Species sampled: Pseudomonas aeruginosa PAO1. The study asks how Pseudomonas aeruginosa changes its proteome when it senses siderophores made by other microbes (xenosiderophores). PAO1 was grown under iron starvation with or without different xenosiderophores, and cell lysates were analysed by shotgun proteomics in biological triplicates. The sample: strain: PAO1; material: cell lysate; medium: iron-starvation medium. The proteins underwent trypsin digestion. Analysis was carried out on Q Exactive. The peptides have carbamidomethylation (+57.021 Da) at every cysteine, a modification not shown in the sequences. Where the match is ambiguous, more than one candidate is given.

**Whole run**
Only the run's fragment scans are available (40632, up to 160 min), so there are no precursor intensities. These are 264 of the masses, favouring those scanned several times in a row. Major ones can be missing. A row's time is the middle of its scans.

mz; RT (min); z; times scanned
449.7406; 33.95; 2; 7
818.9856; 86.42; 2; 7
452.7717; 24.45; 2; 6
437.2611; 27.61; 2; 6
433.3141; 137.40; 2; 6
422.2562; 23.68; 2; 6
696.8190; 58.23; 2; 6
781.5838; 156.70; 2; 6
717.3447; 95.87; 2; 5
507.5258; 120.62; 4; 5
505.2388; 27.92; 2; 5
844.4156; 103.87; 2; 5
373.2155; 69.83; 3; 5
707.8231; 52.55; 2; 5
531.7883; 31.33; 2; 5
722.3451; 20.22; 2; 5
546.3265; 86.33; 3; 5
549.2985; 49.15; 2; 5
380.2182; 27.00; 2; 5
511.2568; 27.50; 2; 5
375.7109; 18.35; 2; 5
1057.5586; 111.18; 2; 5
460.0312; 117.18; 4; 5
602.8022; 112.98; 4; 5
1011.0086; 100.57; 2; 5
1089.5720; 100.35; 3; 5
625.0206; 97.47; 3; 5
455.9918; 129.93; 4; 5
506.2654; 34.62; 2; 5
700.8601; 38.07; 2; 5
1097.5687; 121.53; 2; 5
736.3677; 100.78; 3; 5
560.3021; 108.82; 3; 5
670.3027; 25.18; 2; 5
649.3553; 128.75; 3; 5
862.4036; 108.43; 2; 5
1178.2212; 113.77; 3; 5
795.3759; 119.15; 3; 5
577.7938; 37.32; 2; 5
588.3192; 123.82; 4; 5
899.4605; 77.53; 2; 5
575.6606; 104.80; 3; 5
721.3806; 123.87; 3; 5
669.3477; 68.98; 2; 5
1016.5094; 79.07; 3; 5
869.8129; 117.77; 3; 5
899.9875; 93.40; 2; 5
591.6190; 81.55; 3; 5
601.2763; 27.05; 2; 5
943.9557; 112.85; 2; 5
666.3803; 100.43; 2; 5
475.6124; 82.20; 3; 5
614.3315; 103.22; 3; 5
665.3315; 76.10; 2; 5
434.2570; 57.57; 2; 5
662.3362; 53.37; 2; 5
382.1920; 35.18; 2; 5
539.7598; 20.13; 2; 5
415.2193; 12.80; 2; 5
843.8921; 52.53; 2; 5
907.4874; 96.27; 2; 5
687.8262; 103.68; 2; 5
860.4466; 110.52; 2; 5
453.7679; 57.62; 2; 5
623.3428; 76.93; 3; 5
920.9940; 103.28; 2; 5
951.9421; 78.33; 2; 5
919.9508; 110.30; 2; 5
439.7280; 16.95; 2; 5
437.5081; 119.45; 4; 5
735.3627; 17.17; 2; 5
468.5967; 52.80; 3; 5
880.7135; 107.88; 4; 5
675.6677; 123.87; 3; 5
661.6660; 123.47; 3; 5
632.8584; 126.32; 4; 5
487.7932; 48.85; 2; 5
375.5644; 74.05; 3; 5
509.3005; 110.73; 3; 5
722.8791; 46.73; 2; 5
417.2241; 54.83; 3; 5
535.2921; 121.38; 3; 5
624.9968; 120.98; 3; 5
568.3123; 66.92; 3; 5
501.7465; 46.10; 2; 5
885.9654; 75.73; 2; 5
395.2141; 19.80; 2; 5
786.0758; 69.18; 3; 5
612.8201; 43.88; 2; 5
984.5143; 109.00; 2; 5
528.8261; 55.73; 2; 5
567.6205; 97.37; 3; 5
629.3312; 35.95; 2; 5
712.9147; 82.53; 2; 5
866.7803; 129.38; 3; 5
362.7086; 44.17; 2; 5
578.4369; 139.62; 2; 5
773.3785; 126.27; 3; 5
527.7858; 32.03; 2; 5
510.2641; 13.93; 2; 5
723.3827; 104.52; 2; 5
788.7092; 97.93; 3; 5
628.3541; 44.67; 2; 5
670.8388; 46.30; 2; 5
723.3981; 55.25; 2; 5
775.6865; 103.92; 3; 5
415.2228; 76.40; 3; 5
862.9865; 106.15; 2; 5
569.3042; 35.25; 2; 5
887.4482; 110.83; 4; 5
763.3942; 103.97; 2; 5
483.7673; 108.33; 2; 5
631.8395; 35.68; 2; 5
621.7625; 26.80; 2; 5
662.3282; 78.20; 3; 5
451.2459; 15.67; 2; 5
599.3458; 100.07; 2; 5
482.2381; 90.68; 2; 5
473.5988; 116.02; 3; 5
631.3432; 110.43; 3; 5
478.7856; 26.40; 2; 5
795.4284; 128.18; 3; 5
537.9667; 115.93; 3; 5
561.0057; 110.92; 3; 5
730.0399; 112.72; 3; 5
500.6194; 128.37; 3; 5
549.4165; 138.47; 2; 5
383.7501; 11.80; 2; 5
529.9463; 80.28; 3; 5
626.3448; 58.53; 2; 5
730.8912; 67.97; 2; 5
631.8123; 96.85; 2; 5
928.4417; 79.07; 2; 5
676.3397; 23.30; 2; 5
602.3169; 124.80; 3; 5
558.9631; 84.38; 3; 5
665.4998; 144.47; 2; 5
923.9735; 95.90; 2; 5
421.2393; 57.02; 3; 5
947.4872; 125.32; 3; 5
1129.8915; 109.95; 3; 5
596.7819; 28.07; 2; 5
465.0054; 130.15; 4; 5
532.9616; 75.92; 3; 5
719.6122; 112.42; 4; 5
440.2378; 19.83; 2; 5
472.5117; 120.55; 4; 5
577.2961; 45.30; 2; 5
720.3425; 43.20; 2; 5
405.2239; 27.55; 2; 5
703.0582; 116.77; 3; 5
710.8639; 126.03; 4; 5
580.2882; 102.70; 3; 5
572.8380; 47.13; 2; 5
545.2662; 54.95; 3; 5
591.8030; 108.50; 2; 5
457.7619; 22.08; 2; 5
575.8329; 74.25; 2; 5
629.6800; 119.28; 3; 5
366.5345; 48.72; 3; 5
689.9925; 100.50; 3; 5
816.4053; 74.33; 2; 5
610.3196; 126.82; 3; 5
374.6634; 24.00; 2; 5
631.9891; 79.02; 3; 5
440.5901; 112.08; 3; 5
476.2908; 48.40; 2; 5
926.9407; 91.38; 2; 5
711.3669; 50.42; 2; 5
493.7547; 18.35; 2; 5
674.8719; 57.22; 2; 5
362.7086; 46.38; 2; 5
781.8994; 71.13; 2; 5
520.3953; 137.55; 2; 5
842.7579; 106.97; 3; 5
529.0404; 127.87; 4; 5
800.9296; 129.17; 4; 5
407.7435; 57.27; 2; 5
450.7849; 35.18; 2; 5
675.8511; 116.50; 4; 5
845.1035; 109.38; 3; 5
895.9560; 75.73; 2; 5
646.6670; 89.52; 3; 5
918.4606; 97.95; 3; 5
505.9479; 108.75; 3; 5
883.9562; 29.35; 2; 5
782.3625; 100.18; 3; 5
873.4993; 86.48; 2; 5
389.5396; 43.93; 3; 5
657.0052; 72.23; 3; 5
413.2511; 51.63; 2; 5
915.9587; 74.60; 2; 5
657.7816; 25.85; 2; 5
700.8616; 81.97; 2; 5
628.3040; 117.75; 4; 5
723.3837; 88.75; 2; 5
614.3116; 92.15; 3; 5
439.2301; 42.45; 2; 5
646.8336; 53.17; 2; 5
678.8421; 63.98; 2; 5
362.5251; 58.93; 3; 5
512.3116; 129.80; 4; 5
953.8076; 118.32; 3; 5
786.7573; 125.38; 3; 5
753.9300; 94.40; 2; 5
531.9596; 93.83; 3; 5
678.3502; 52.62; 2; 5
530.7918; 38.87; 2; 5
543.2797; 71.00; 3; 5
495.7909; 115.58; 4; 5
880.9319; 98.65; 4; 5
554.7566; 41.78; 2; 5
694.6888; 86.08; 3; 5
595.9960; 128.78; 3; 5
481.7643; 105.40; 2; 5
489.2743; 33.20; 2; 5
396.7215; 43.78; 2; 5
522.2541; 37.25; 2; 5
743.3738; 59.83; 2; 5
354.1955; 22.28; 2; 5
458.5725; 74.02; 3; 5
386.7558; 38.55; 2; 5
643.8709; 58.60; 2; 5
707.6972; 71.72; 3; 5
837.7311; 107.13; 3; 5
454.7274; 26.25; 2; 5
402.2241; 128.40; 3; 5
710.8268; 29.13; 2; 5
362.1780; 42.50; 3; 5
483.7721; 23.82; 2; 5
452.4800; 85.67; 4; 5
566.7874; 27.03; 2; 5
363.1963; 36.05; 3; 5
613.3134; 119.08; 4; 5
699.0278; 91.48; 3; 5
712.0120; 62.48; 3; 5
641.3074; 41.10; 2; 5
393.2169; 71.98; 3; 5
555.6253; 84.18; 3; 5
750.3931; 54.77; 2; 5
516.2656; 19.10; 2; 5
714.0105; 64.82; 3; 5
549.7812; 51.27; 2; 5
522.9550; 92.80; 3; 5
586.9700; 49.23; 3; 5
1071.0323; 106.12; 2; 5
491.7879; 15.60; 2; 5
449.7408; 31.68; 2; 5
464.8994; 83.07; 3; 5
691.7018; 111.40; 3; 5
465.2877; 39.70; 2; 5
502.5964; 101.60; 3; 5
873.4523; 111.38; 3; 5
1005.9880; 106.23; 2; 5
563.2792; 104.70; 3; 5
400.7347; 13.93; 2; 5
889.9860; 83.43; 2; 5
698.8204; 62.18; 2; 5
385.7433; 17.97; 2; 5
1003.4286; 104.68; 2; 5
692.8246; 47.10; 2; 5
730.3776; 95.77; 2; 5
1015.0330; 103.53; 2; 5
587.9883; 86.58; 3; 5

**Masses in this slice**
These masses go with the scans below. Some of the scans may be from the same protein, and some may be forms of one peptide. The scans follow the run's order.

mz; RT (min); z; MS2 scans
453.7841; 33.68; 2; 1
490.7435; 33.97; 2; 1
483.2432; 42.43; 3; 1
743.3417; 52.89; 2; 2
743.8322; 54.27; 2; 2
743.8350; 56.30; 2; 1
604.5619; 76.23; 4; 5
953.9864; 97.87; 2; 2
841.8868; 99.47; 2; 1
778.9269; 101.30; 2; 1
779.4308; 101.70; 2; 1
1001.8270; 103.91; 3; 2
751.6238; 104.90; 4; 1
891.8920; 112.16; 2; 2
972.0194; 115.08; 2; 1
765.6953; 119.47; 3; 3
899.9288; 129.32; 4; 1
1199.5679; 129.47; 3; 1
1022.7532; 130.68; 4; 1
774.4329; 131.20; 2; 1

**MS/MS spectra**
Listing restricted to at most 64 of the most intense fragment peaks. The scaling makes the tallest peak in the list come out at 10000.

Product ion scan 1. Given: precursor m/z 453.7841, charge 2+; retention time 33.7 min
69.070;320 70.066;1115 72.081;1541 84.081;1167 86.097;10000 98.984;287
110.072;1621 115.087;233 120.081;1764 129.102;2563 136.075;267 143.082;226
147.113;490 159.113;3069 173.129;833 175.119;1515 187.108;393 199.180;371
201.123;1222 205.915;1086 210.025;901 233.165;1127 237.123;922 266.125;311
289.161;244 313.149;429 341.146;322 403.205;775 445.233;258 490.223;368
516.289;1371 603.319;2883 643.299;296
Annotation: no assignments
Peptide: no confident match

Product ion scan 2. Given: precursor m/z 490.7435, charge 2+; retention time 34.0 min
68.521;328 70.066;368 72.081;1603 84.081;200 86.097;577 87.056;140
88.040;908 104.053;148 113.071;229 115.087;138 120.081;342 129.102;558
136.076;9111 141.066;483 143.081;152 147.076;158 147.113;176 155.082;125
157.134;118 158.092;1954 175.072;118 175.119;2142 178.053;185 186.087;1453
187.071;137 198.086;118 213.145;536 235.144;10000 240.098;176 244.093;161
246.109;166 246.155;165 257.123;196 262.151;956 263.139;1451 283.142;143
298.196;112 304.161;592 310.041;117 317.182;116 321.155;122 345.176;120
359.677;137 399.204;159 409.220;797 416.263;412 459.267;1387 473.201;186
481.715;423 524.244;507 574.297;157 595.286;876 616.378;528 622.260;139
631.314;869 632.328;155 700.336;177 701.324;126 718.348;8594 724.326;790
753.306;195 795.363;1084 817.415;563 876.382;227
Annotation:
175.119  y1
246.155  y2
459.267  y4
574.297  y5
631.314  y6
718.348  y7
359.677  y7^2+
817.415  y8
263.139  b2
158.092  y1-NH3
700.336  y7-H2O
701.324  y7-NH3
235.144  a2
72.081  imm. V
87.056  imm. N
88.040  imm. D
136.076  imm. Y
Peptide: YVSGDNVAR
P(correct): 99%

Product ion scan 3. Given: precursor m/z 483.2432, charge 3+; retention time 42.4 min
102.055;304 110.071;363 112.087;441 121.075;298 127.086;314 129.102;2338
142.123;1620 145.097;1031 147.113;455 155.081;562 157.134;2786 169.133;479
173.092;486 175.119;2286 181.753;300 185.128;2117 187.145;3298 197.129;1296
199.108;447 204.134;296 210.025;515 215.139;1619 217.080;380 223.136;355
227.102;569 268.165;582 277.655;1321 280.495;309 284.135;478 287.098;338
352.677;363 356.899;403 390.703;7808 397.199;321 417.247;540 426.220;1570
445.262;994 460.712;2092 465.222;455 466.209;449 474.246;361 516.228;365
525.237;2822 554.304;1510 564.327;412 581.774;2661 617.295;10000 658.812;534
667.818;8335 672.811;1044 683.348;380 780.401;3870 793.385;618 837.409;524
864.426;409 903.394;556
Annotation:
175.119  y1
445.262  y3
223.136  y3^2+
352.677  y6^2+
460.712  y8^2+
525.237  y9^2+
581.774  y10^2+
617.295  y11^2+
667.818  y12^2+
215.139  b2
903.394  y8-NH3
516.228  y9-H2O^2+
658.812  y12-H2O^2+
197.129  b2-H2O
268.165  b3-H2O
187.145  a2
145.097  internal-TA-CO
155.081  internal-TA-H2O
157.134  internal-AL-CO
173.092  internal-TA
185.128  internal-AL
217.080  internal-ES
287.098  internal-GDN
102.055  imm. E
112.087  imm. R-NH3
Peptide: ITALESESGDNRR
P(correct): 99%

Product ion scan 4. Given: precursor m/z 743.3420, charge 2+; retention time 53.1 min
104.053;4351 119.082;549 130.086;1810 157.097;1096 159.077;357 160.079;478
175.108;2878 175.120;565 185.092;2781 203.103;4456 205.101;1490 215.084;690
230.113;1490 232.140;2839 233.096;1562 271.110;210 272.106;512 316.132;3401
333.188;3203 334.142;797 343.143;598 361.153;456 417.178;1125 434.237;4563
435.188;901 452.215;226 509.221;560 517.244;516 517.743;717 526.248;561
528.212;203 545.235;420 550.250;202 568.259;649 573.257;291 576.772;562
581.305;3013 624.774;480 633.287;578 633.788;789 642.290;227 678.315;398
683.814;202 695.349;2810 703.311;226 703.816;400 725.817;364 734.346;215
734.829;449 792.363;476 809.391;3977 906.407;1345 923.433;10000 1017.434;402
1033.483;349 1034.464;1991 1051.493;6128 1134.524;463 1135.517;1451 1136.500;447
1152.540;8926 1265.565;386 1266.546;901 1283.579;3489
Annotation:
175.120  y1
232.140  y2
333.188  y3
434.237  y4
581.305  y5
695.349  y6
809.391  y7
923.433  y8
1051.493  y9
526.248  y9^2+
1152.540  y10
576.772  y10^2+
1283.579  y11
642.290  y11^2+
203.103  b2
334.142  b3
435.188  b4
678.315  y6-NH3
792.363  y7-NH3
906.407  y8-NH3
1033.483  y9-H2O
1034.464  y9-NH3
517.244  y9-H2O^2+
1134.524  y10-H2O
1135.517  y10-NH3
568.259  y10-NH3^2+
1265.565  y11-H2O
1266.546  y11-NH3
633.287  y11-H2O^2+
683.814  y12-H2O^2+
185.092  b2-H2O
316.132  b3-H2O
417.178  b4-H2O
545.235  b5-H2O
175.108  a2
734.829  prec-NH3^2+
159.077  internal-TG
205.101  internal-TM-CO
215.084  internal-TM-H2O
230.113  internal-TQ
233.096  internal-TM
343.143  internal-MTQ-H2O
361.153  internal-MTQ
104.053  imm. M
633.788  y11-H2O^2+ iso1
Peptide: TTMTQNNNFTTGR
P(correct): 99%

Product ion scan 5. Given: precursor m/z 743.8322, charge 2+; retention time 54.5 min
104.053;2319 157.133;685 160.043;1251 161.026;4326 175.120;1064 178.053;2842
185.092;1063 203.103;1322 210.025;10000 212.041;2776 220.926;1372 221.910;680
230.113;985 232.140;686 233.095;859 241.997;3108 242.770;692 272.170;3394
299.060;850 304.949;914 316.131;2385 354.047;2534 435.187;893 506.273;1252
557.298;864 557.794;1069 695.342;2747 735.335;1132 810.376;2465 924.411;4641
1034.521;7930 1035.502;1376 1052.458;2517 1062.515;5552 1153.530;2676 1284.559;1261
Compared with scan 4, this peptide measures about 0.98 Da heavier. Recurring here: scan 4's b2, b4, y1, y2 and y6. Moved by the same mass: that scan's y7 to 810.376, y8 to 924.411, y9 to 1052.458, y10 to 1153.530, y11 to 1284.559.
Annotation:
175.120  y1
232.140  y2
695.342  y6
810.376  y7
924.411  y8
1052.458  y9
1153.530  y10
1284.559  y11
203.103  b2
435.187  b4
185.092  b2-H2O
316.131  b3-H2O
104.053  imm. M
Peptide: TTMTQNN(deam)NFTTGR
P(correct): 95%

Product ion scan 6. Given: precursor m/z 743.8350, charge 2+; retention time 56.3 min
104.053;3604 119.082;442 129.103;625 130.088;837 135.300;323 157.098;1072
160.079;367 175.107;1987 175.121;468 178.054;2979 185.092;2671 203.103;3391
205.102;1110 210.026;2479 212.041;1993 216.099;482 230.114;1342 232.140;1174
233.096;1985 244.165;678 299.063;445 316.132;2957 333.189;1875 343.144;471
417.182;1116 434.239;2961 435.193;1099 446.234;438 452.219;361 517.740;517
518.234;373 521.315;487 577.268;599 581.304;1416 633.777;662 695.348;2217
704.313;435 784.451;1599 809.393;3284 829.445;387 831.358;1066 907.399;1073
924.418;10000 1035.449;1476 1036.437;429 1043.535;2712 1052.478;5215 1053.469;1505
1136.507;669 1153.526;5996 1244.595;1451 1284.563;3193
Same precursor as scan 5, but 2 min later. A modification may sit on another residue here, which would move the fragments between the two sites. Shared peaks include that scan's b4, y1, y2, y6, y8, y9, y10 and y11.
Annotation:
175.121  y1
232.140  y2
333.189  y3
434.239  y4
581.304  y5
695.348  y6
809.393  y7
924.418  y8
1052.478  y9
1153.526  y10
577.268  y10^2+
1284.563  y11
203.103  b2
435.193  b4
907.399  y8-NH3
1035.449  y9-NH3
517.740  y9-H2O^2+
518.234  y9-NH3^2+
1136.507  y10-NH3
633.777  y11-H2O^2+
185.092  b2-H2O
316.132  b3-H2O
417.182  b4-H2O
175.107  a2
205.102  internal-TM-CO
230.114  internal-TQ
233.096  internal-TM
104.053  imm. M
Peptide: TTMTQN(deam)NNFTTGR
P(correct): 95%

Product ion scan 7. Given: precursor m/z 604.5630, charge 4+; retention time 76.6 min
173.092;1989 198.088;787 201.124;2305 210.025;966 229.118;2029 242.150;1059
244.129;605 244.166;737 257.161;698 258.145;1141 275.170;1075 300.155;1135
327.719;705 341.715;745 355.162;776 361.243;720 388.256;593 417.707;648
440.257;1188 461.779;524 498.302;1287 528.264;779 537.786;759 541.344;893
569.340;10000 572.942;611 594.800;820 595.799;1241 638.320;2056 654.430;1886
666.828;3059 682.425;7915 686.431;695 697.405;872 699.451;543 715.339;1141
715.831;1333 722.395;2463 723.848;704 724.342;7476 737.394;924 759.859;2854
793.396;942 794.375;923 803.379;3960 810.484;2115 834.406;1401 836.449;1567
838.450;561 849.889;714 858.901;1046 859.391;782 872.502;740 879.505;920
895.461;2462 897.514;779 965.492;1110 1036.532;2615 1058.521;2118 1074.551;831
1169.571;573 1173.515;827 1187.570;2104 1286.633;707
Annotation: no assignments
Peptide: not identified

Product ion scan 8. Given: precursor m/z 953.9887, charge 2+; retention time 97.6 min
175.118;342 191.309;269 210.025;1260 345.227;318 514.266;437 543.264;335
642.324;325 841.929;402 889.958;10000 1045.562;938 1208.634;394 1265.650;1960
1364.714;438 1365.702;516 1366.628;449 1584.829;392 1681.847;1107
Annotation:
175.118  y1
345.227  y3
1045.562  y11
1208.634  y12
1265.650  y13
1364.714  y14
1584.829  y16
1681.847  y17
889.958  y18^2+
543.264  b6
642.324  b7
514.266  internal-PPGYV
Peptide: GAPPGYVGYGSGGVLTEAVR
P(correct): 90%

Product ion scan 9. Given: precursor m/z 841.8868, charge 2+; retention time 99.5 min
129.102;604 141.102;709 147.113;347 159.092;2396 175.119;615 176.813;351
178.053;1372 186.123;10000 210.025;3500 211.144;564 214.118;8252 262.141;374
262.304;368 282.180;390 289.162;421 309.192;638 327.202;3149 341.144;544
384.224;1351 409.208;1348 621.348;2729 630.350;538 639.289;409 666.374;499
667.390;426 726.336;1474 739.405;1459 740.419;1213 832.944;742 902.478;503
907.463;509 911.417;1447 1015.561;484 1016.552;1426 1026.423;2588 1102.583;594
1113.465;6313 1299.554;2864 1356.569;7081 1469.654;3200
Annotation:
147.113  y1
262.141  y2
409.208  y3
726.336  y6
911.417  y8
1113.465  y10
1299.554  y11
1356.569  y12
1469.654  y13
214.118  b2
327.202  b3
384.224  b4
129.102  y1-H2O
309.192  b3-H2O
186.123  a2
159.092  imm. W
Peptide: NVLGWSDANSTEFDK
P(correct): 99%

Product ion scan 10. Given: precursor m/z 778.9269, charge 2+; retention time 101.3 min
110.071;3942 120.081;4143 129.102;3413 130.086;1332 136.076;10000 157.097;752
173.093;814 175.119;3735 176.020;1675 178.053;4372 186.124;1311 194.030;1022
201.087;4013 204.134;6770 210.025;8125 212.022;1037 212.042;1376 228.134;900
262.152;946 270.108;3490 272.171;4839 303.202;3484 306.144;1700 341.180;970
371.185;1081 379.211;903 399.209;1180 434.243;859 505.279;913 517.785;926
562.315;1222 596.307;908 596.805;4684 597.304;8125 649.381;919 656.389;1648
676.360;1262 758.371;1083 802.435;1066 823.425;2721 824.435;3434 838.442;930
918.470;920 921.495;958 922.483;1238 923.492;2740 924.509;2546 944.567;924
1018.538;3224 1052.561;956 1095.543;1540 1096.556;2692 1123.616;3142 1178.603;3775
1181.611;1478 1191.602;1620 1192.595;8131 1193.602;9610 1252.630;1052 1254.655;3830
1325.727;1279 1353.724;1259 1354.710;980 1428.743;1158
Annotation:
204.134  y2
303.202  y3
434.243  y4
505.279  y5
228.134  b2
838.442  b7
1052.561  b9
1123.616  b10
562.315  b10^2+
1254.655  b11
1353.724  b12
129.102  y1-H2O
130.086  y1-NH3
186.124  y2-H2O
921.495  b8-H2O
517.785  b9-H2O^2+
1325.727  a12
Peptide: LNPEREVTIAMVGK
P(correct): 90%

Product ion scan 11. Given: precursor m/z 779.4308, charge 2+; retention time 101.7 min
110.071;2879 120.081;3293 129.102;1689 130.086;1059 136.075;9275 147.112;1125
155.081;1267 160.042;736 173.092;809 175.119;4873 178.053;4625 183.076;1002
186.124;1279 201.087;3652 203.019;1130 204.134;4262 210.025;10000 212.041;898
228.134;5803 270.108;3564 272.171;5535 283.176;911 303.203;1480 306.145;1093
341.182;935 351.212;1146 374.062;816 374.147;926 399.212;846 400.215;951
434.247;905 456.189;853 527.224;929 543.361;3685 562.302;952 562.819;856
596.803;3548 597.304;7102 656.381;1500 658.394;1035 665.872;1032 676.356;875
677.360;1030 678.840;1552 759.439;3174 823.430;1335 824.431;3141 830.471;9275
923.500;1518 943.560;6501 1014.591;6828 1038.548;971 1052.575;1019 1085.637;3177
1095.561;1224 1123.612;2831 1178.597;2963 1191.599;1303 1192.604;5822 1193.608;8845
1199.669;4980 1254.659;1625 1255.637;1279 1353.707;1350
Annotation:
175.119  y1
543.361  y5
658.394  y6
759.439  y7
830.471  y8
943.560  y9
1014.591  y10
1085.637  y11
1199.669  y12
665.872  y13^2+
228.134  b3
456.189  b5-NH3
527.224  b6-NH3
Peptide: VAGMNAALATDVGIVR
P(correct): 90%

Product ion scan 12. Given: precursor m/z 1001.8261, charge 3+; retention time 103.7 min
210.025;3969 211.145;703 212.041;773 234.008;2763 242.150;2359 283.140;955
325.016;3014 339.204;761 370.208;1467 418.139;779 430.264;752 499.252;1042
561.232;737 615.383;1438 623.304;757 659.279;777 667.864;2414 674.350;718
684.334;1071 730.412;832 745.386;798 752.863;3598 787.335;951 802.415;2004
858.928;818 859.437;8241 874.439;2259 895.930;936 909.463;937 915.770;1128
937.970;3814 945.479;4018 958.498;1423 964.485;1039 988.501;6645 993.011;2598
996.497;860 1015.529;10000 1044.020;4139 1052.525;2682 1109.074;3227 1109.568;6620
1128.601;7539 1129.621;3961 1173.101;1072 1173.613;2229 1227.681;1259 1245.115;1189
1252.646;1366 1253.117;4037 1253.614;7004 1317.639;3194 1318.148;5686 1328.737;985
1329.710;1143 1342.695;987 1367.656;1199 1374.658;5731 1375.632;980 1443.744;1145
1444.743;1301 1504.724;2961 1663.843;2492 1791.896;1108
Annotation:
615.383  y5
730.412  y6
1252.646  y10
1367.656  y11
684.334  y11^2+
1504.724  y12
752.863  y12^2+
909.463  y15^2+
937.970  y16^2+
988.501  y17^2+
1052.525  y18^2+
1109.074  y19^2+
1173.101  y20^2+
1253.117  y21^2+
1317.639  y22^2+
242.150  b3
370.208  b4
499.252  b5
659.279  b6
787.335  b7
1044.020  y18-NH3^2+
418.139  internal-QEC
1109.568  y19^2+ iso1
1253.614  y21^2+ iso1
1318.148  y22^2+ iso1
Peptide: LGAQECQLQTGTLVHDCYAKDVIVER
P(correct): 99%

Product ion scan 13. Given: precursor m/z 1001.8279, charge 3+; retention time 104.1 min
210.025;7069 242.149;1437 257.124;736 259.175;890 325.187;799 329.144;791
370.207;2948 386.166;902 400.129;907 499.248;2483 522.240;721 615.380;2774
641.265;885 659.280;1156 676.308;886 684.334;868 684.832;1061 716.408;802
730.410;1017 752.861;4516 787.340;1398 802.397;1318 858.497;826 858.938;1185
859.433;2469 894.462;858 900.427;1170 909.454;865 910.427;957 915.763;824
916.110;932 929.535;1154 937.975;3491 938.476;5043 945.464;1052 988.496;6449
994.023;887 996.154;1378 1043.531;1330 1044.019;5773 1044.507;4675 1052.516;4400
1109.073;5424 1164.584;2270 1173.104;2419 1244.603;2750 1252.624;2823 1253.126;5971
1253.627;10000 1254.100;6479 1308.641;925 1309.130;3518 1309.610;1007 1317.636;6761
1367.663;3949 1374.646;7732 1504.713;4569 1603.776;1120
The same precursor as scan 12 and at about the same time. Recurring here: scan 12's y15^2+, y16^2+, y17^2+, y18^2+, y19^2+, y20^2+, y21^2+ and y22^2+.
Annotation:
615.380  y5
730.410  y6
858.497  y7
929.535  y8
1252.624  y10
1367.663  y11
684.334  y11^2+
1504.713  y12
752.861  y12^2+
1603.776  y13
802.397  y13^2+
858.938  y14^2+
909.454  y15^2+
937.975  y16^2+
988.496  y17^2+
1052.516  y18^2+
1109.073  y19^2+
1173.104  y20^2+
1253.126  y21^2+
1317.636  y22^2+
242.149  b3
370.207  b4
499.248  b5
659.280  b6
787.340  b7
900.427  b8
1244.603  b22^2+
1043.531  y18-H2O^2+
1044.019  y18-NH3^2+
1164.584  y20-NH3^2+
1308.641  y22-H2O^2+
1309.130  y22-NH3^2+
641.265  b6-H2O
996.154  prec-NH3^3+
257.124  internal-GAQ
329.144  internal-AQE
386.166  internal-GAQE
684.832  y11^2+ iso1
938.476  y16^2+ iso1
1253.627  y21^2+ iso1
Peptide: LGAQECQLQTGTLVHDCYAKDVIVER
P(correct): 99%

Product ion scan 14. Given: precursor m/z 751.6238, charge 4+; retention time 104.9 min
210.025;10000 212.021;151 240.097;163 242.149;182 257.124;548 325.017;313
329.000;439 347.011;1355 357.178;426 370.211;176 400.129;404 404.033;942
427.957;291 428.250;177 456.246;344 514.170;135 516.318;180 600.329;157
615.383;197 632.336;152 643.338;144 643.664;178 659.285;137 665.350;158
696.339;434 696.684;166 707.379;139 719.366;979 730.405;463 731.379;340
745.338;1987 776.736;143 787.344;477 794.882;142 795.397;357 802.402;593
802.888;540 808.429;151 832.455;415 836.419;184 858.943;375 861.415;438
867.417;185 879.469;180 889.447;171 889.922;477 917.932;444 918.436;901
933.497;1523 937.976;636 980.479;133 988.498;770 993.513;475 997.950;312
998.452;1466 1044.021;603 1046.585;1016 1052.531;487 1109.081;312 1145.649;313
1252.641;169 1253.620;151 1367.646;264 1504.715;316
The same neutral mass as scan 13, at another charge. The peaks in common include that scan's y11, y12, y13^2+, y14^2+, y16^2+, y17^2+, y18^2+ and y19^2+.
Annotation:
516.318  y4
615.383  y5
730.405  y6
1252.641  y10
1367.646  y11
1504.715  y12
802.402  y13^2+
858.943  y14^2+
937.976  y16^2+
988.498  y17^2+
1052.531  y18^2+
1109.081  y19^2+
242.149  b3
370.211  b4
659.285  b6
787.344  b7
1044.021  y18-NH3^2+
867.417  b16-H2O^2+
Peptide: LGAQECQLQTGTLVHDCYAKDVIVER
P(correct): 99%

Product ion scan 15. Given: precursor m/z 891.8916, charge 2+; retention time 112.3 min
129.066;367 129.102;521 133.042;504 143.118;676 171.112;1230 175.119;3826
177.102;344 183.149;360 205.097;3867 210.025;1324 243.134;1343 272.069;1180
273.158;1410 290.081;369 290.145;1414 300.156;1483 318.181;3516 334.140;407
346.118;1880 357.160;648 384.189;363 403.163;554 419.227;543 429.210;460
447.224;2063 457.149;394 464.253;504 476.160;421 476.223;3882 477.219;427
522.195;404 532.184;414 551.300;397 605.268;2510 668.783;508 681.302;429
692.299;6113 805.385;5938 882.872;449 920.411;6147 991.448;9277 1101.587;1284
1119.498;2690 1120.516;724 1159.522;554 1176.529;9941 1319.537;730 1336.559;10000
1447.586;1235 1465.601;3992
Annotation:
175.119  y1
290.145  y2
476.223  y3
605.268  y4
692.299  y5
805.385  y6
920.411  y7
991.448  y8
1119.498  y9
1176.529  y10
1336.559  y11
668.783  y11^2+
1465.601  y12
205.097  b2
318.181  b3
447.224  b4
1319.537  y11-NH3
1447.586  y12-H2O
429.210  b4-H2O
177.102  a2
419.227  a4
143.118  internal-GL-CO
171.112  internal-GL
243.134  internal-LE
272.069  internal-EC-H2O
290.081  internal-EC
300.156  internal-GLE
346.118  internal-CGQ
403.163  internal-LEC
133.042  imm. C(cam)
Peptide: FGLECGQADLSEWDR
P(correct): 99%

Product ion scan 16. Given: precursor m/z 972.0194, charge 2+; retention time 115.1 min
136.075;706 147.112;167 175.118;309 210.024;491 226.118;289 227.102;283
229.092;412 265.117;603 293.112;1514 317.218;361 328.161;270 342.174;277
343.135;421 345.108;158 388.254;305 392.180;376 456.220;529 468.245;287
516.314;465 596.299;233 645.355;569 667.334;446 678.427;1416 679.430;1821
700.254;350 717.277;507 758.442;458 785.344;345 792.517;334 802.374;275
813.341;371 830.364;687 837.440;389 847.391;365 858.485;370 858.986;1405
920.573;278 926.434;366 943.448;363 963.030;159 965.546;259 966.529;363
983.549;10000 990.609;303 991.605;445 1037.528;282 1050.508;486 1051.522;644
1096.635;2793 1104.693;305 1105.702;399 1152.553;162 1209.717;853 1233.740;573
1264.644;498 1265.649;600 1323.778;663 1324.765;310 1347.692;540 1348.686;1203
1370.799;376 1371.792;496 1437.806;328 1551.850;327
Annotation:
147.112  y1
317.218  y3
388.254  y4
516.314  y5
645.355  y6
758.442  y7
983.549  y9
1096.635  y10
1209.717  y11
1437.806  y13
1551.850  y14
293.112  b2
392.180  b3
847.391  b7
965.546  y9-H2O
966.529  y9-NH3
717.277  b6-NH3
830.364  b7-NH3
943.448  b8-NH3
265.117  a2
226.118  internal-PQ
229.092  internal-NN
328.161  internal-VNN
342.174  internal-NNL
343.135  internal-NNN
456.220  internal-NNNL
468.245  internal-PQLE
596.299  internal-PQLEQ
667.334  internal-PQLEQA
136.075  imm. Y
Peptide: YEVNNNLLPQLEQAGLK
P(correct): 99%

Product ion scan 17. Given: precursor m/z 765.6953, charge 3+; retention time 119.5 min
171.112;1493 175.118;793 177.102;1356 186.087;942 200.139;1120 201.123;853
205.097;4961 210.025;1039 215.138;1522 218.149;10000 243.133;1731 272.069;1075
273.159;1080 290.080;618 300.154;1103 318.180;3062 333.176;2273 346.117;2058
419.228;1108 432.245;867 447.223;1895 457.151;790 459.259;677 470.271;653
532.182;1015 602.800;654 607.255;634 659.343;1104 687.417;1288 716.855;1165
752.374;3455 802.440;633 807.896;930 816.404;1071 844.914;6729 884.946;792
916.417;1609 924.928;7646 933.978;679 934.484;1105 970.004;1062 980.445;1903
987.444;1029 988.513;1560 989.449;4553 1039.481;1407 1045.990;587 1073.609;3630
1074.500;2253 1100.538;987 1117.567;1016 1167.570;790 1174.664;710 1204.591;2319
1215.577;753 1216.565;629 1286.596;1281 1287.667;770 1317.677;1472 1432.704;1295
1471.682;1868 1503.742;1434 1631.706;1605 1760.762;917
Relative to scan 15, this peptide measures about 512.30 Da heavier. The peaks in common include scan 15's b2, b3 and b4. Moved by the same mass: that scan's y1 to 687.417 (y6 here), y2 to 802.440 (y7 here), y3 to 988.513 (y8 here), y4 to 1117.567 (y9 here), y5 to 1204.591 (y10 here).
Annotation:
218.149  y2
333.176  y3
432.245  y4
687.417  y6
802.440  y7
988.513  y8
1117.567  y9
1204.591  y10
602.800  y10^2+
1317.677  y11
659.343  y11^2+
1432.704  y12
716.855  y12^2+
1503.742  y13
752.374  y13^2+
816.404  y14^2+
844.914  y15^2+
924.928  y16^2+
989.449  y17^2+
1045.990  y18^2+
1074.500  y19^2+
205.097  b2
318.180  b3
447.223  b4
607.255  b5
200.139  y2-H2O
201.123  y2-NH3
1100.538  y9-NH3
807.896  y14-NH3^2+
916.417  y16-NH3^2+
980.445  y17-H2O^2+
177.102  a2
419.228  a4
171.112  internal-GL
186.087  internal-GQ
215.138  internal-LE-CO
243.133  internal-LE
272.069  internal-EC-H2O
290.080  internal-EC
300.154  internal-GLE
346.117  internal-CGQ
470.271  internal-DRVV
Peptide: FGLECGQADLSEWDRVVDAK
P(correct): 99%

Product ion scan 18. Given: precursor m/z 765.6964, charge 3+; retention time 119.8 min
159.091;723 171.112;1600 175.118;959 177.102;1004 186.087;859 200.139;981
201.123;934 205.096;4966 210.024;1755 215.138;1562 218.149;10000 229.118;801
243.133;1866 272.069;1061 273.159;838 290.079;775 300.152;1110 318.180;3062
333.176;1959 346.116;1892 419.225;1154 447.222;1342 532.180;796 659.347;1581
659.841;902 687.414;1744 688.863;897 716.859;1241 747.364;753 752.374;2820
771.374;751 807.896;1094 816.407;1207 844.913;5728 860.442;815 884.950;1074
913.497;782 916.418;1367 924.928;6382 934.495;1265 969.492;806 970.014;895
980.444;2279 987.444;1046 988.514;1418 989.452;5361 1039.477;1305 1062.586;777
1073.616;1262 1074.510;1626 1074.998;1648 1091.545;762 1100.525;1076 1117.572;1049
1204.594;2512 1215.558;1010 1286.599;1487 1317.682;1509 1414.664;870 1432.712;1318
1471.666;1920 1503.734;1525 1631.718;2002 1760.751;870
The same precursor as scan 17 and at about the same time. Shared peaks include scan 17's y12^2+, y13, y13^2+, y14^2+, y15^2+, y16^2+, y17^2+ and y19^2+.
Annotation:
218.149  y2
333.176  y3
687.414  y6
988.514  y8
1117.572  y9
1204.594  y10
1317.682  y11
659.347  y11^2+
1432.712  y12
716.859  y12^2+
1503.734  y13
752.374  y13^2+
816.407  y14^2+
844.913  y15^2+
924.928  y16^2+
989.452  y17^2+
1074.510  y19^2+
205.096  b2
318.180  b3
447.222  b4
1039.477  b18^2+
1074.998  b19^2+
200.139  y2-H2O
201.123  y2-NH3
1100.525  y9-NH3
807.896  y14-NH3^2+
916.418  y16-NH3^2+
980.444  y17-H2O^2+
177.102  a2
419.225  a4
171.112  internal-GL
186.087  internal-GQ
215.138  internal-LE-CO
229.118  internal-DL
243.133  internal-LE
272.069  internal-EC-H2O
290.079  internal-EC
300.152  internal-GLE
346.116  internal-CGQ
159.091  imm. W
Peptide: FGLECGQADLSEWDRVVDAK
P(correct): 99%

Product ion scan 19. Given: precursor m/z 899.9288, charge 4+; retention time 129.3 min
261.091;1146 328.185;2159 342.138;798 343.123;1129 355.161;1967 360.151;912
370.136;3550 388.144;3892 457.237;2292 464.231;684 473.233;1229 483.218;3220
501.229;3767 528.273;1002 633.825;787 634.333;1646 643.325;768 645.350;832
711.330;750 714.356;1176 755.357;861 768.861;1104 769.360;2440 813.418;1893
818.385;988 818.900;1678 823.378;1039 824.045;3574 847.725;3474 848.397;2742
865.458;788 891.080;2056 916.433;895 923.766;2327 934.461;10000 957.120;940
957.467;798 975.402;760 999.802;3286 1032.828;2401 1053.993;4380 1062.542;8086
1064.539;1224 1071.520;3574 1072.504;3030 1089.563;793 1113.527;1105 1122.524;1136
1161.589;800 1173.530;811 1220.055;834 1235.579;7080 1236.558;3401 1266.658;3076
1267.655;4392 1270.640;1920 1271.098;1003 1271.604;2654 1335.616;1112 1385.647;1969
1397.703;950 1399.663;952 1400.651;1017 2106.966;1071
Annotation:
934.461  y8
1071.520  y9
2106.966  y17
1053.993  y17^2+
1122.524  y18^2+
1235.579  y20^2+
824.045  y20^3+
1271.098  y21^2+
847.725  y21^3+
1335.616  y22^2+
923.766  y23^3+
999.802  y25^3+
1032.828  y26^3+
388.144  b5
501.229  b6
1113.527  y18-H2O^2+
370.136  b5-H2O
483.218  b6-H2O
711.330  b8-H2O
360.151  a5
473.233  a6
328.185  internal-VEV
1271.604  y21^2+ iso1
Peptide: SGDGALVEVVEAPEHPWFVACQFHPEFTSTPR
P(correct): 90%

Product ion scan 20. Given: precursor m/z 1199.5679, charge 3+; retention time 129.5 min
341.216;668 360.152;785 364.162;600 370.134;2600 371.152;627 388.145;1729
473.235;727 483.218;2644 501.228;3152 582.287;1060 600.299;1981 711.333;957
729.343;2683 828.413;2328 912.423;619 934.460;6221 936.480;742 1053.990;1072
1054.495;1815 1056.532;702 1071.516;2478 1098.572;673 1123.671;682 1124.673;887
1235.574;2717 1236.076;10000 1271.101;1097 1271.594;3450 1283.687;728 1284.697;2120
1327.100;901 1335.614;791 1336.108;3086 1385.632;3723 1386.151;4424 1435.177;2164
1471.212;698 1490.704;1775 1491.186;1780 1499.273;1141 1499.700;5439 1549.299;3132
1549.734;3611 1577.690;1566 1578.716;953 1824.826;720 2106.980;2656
Same neutral mass as scan 19, in a different charge state and at about the same time. Shared peaks include scan 19's b6, y8, y9, y17, y17^2+, y20^2+, y21^2+ and y22^2+.
Annotation:
934.460  y8
1071.516  y9
1577.690  y13
912.423  y15^2+
2106.980  y17
1053.990  y17^2+
1235.574  y20^2+
1271.101  y21^2+
1335.614  y22^2+
388.145  b5
501.228  b6
600.299  b7
729.343  b8
828.413  b9
1056.532  b11
1490.704  b15
1054.495  y9-NH3
1327.100  y22-NH3^2+
370.134  b5-H2O
483.218  b6-H2O
582.287  b7-H2O
711.333  b8-H2O
360.152  a5
473.235  a6
341.216  internal-GALV
364.162  internal-PEH
Peptide: SGDGALVEVVEAPEHPWFVACQFHPEFTSTPR
P(correct): 90%

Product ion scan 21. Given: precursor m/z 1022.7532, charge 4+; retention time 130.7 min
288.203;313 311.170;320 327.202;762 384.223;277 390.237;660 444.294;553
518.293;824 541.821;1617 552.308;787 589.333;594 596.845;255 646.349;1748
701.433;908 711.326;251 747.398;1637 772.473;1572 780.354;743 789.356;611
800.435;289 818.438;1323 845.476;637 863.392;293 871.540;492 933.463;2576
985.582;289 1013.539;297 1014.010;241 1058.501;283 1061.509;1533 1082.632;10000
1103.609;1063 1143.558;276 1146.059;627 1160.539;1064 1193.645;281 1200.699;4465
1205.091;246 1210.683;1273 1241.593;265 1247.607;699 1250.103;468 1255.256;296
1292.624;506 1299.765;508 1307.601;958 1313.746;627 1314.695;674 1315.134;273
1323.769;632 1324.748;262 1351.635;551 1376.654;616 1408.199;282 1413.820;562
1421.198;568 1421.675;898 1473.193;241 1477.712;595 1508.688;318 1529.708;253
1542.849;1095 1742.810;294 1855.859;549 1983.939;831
Annotation:
288.203  y2
518.293  y4
589.333  y5
646.349  y6
747.398  y7
818.438  y8
933.463  y9
1061.509  y10
1247.607  y11
1376.654  y12
1477.712  y13
327.202  b3
384.223  b4
1421.198  b27^2+
800.435  y8-H2O
Peptide: NVLGWSDANSTEFDKSSGHPVVGLITEWQDATGATEIR
P(correct): 90%

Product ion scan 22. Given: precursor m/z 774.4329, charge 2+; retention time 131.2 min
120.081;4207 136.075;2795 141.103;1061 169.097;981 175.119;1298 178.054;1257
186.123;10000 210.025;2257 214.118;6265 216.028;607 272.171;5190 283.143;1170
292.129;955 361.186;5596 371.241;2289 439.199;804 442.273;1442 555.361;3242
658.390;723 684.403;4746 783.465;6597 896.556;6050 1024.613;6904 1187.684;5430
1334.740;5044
Annotation:
175.119  y1
272.171  y2
371.241  y3
442.273  y4
555.361  y5
684.403  y6
783.465  y7
896.556  y8
1024.613  y9
1187.684  y10
1334.740  y11
214.118  b2
361.186  b3
186.123  a2
292.129  internal-YQ
439.199  internal-FYQ
120.081  imm. F
136.075  imm. Y
Peptide: NVFYQLVELAVPR
P(correct): 99%

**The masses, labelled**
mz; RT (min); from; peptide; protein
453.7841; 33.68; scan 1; not assigned; -
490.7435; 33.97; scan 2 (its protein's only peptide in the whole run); YVSGDNVAR; opdO (rests on one peptide)
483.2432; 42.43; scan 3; ITALESESGDNRR; Probable ClpA/B-type protease (Q9I1A8)
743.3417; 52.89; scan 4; TTMTQNNNFTTGR; pyrG
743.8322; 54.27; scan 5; TTMTQNN(deam)NFTTGR; pyrG
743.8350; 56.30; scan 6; TTMTQN(deam)NNFTTGR; pyrG
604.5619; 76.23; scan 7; not assigned; -
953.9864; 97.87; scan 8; GAPPGYVGYGSGGVLTEAVR; Probable ClpA/B-type protease (Q9I1A8)
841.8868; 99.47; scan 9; NVLGWSDANSTEFDK; pyrG
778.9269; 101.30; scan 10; LNPEREVTIAMVGK; pyrG
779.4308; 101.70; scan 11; VAGMNAALATDVGIVR; -
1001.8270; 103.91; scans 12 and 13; LGAQECQLQTGTLVHDCYAKDVIVER; pyrG
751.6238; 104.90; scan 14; LGAQECQLQTGTLVHDCYAKDVIVER; pyrG
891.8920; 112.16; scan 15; FGLECGQADLSEWDR; pyrG
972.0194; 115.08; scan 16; YEVNNNLLPQLEQAGLK; pyrG
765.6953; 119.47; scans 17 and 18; FGLECGQADLSEWDRVVDAK; pyrG
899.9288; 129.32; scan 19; SGDGALVEVVEAPEHPWFVACQFHPEFTSTPR; pyrG
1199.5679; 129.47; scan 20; SGDGALVEVVEAPEHPWFVACQFHPEFTSTPR; pyrG
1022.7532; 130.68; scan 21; NVLGWSDANSTEFDKSSGHPVVGLITEWQDATGATEIR; pyrG
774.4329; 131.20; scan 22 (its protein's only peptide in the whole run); NVFYQLVELAVPR; DUF1285 domain-containing protein (Q9HZP4) (rests on one peptide)

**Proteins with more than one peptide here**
- Scans 3 and 8: 2 peptides of Probable ClpA/B-type protease (PA2371, Q9I1A8). These scans cover residues 460-472 and 663-682 of its 849 residues.
- Scans 4, 5, 6, 9, 10, 12, 13, 14, 15, 16, 17, 18, 19, 20 and 21: 9 peptides of CTP synthase (pyrG, Q9HXZ4). These scans cover residues 81-93, 263-296, 391-428, 440-465, 470-486 and 491-522 of its 542 residues.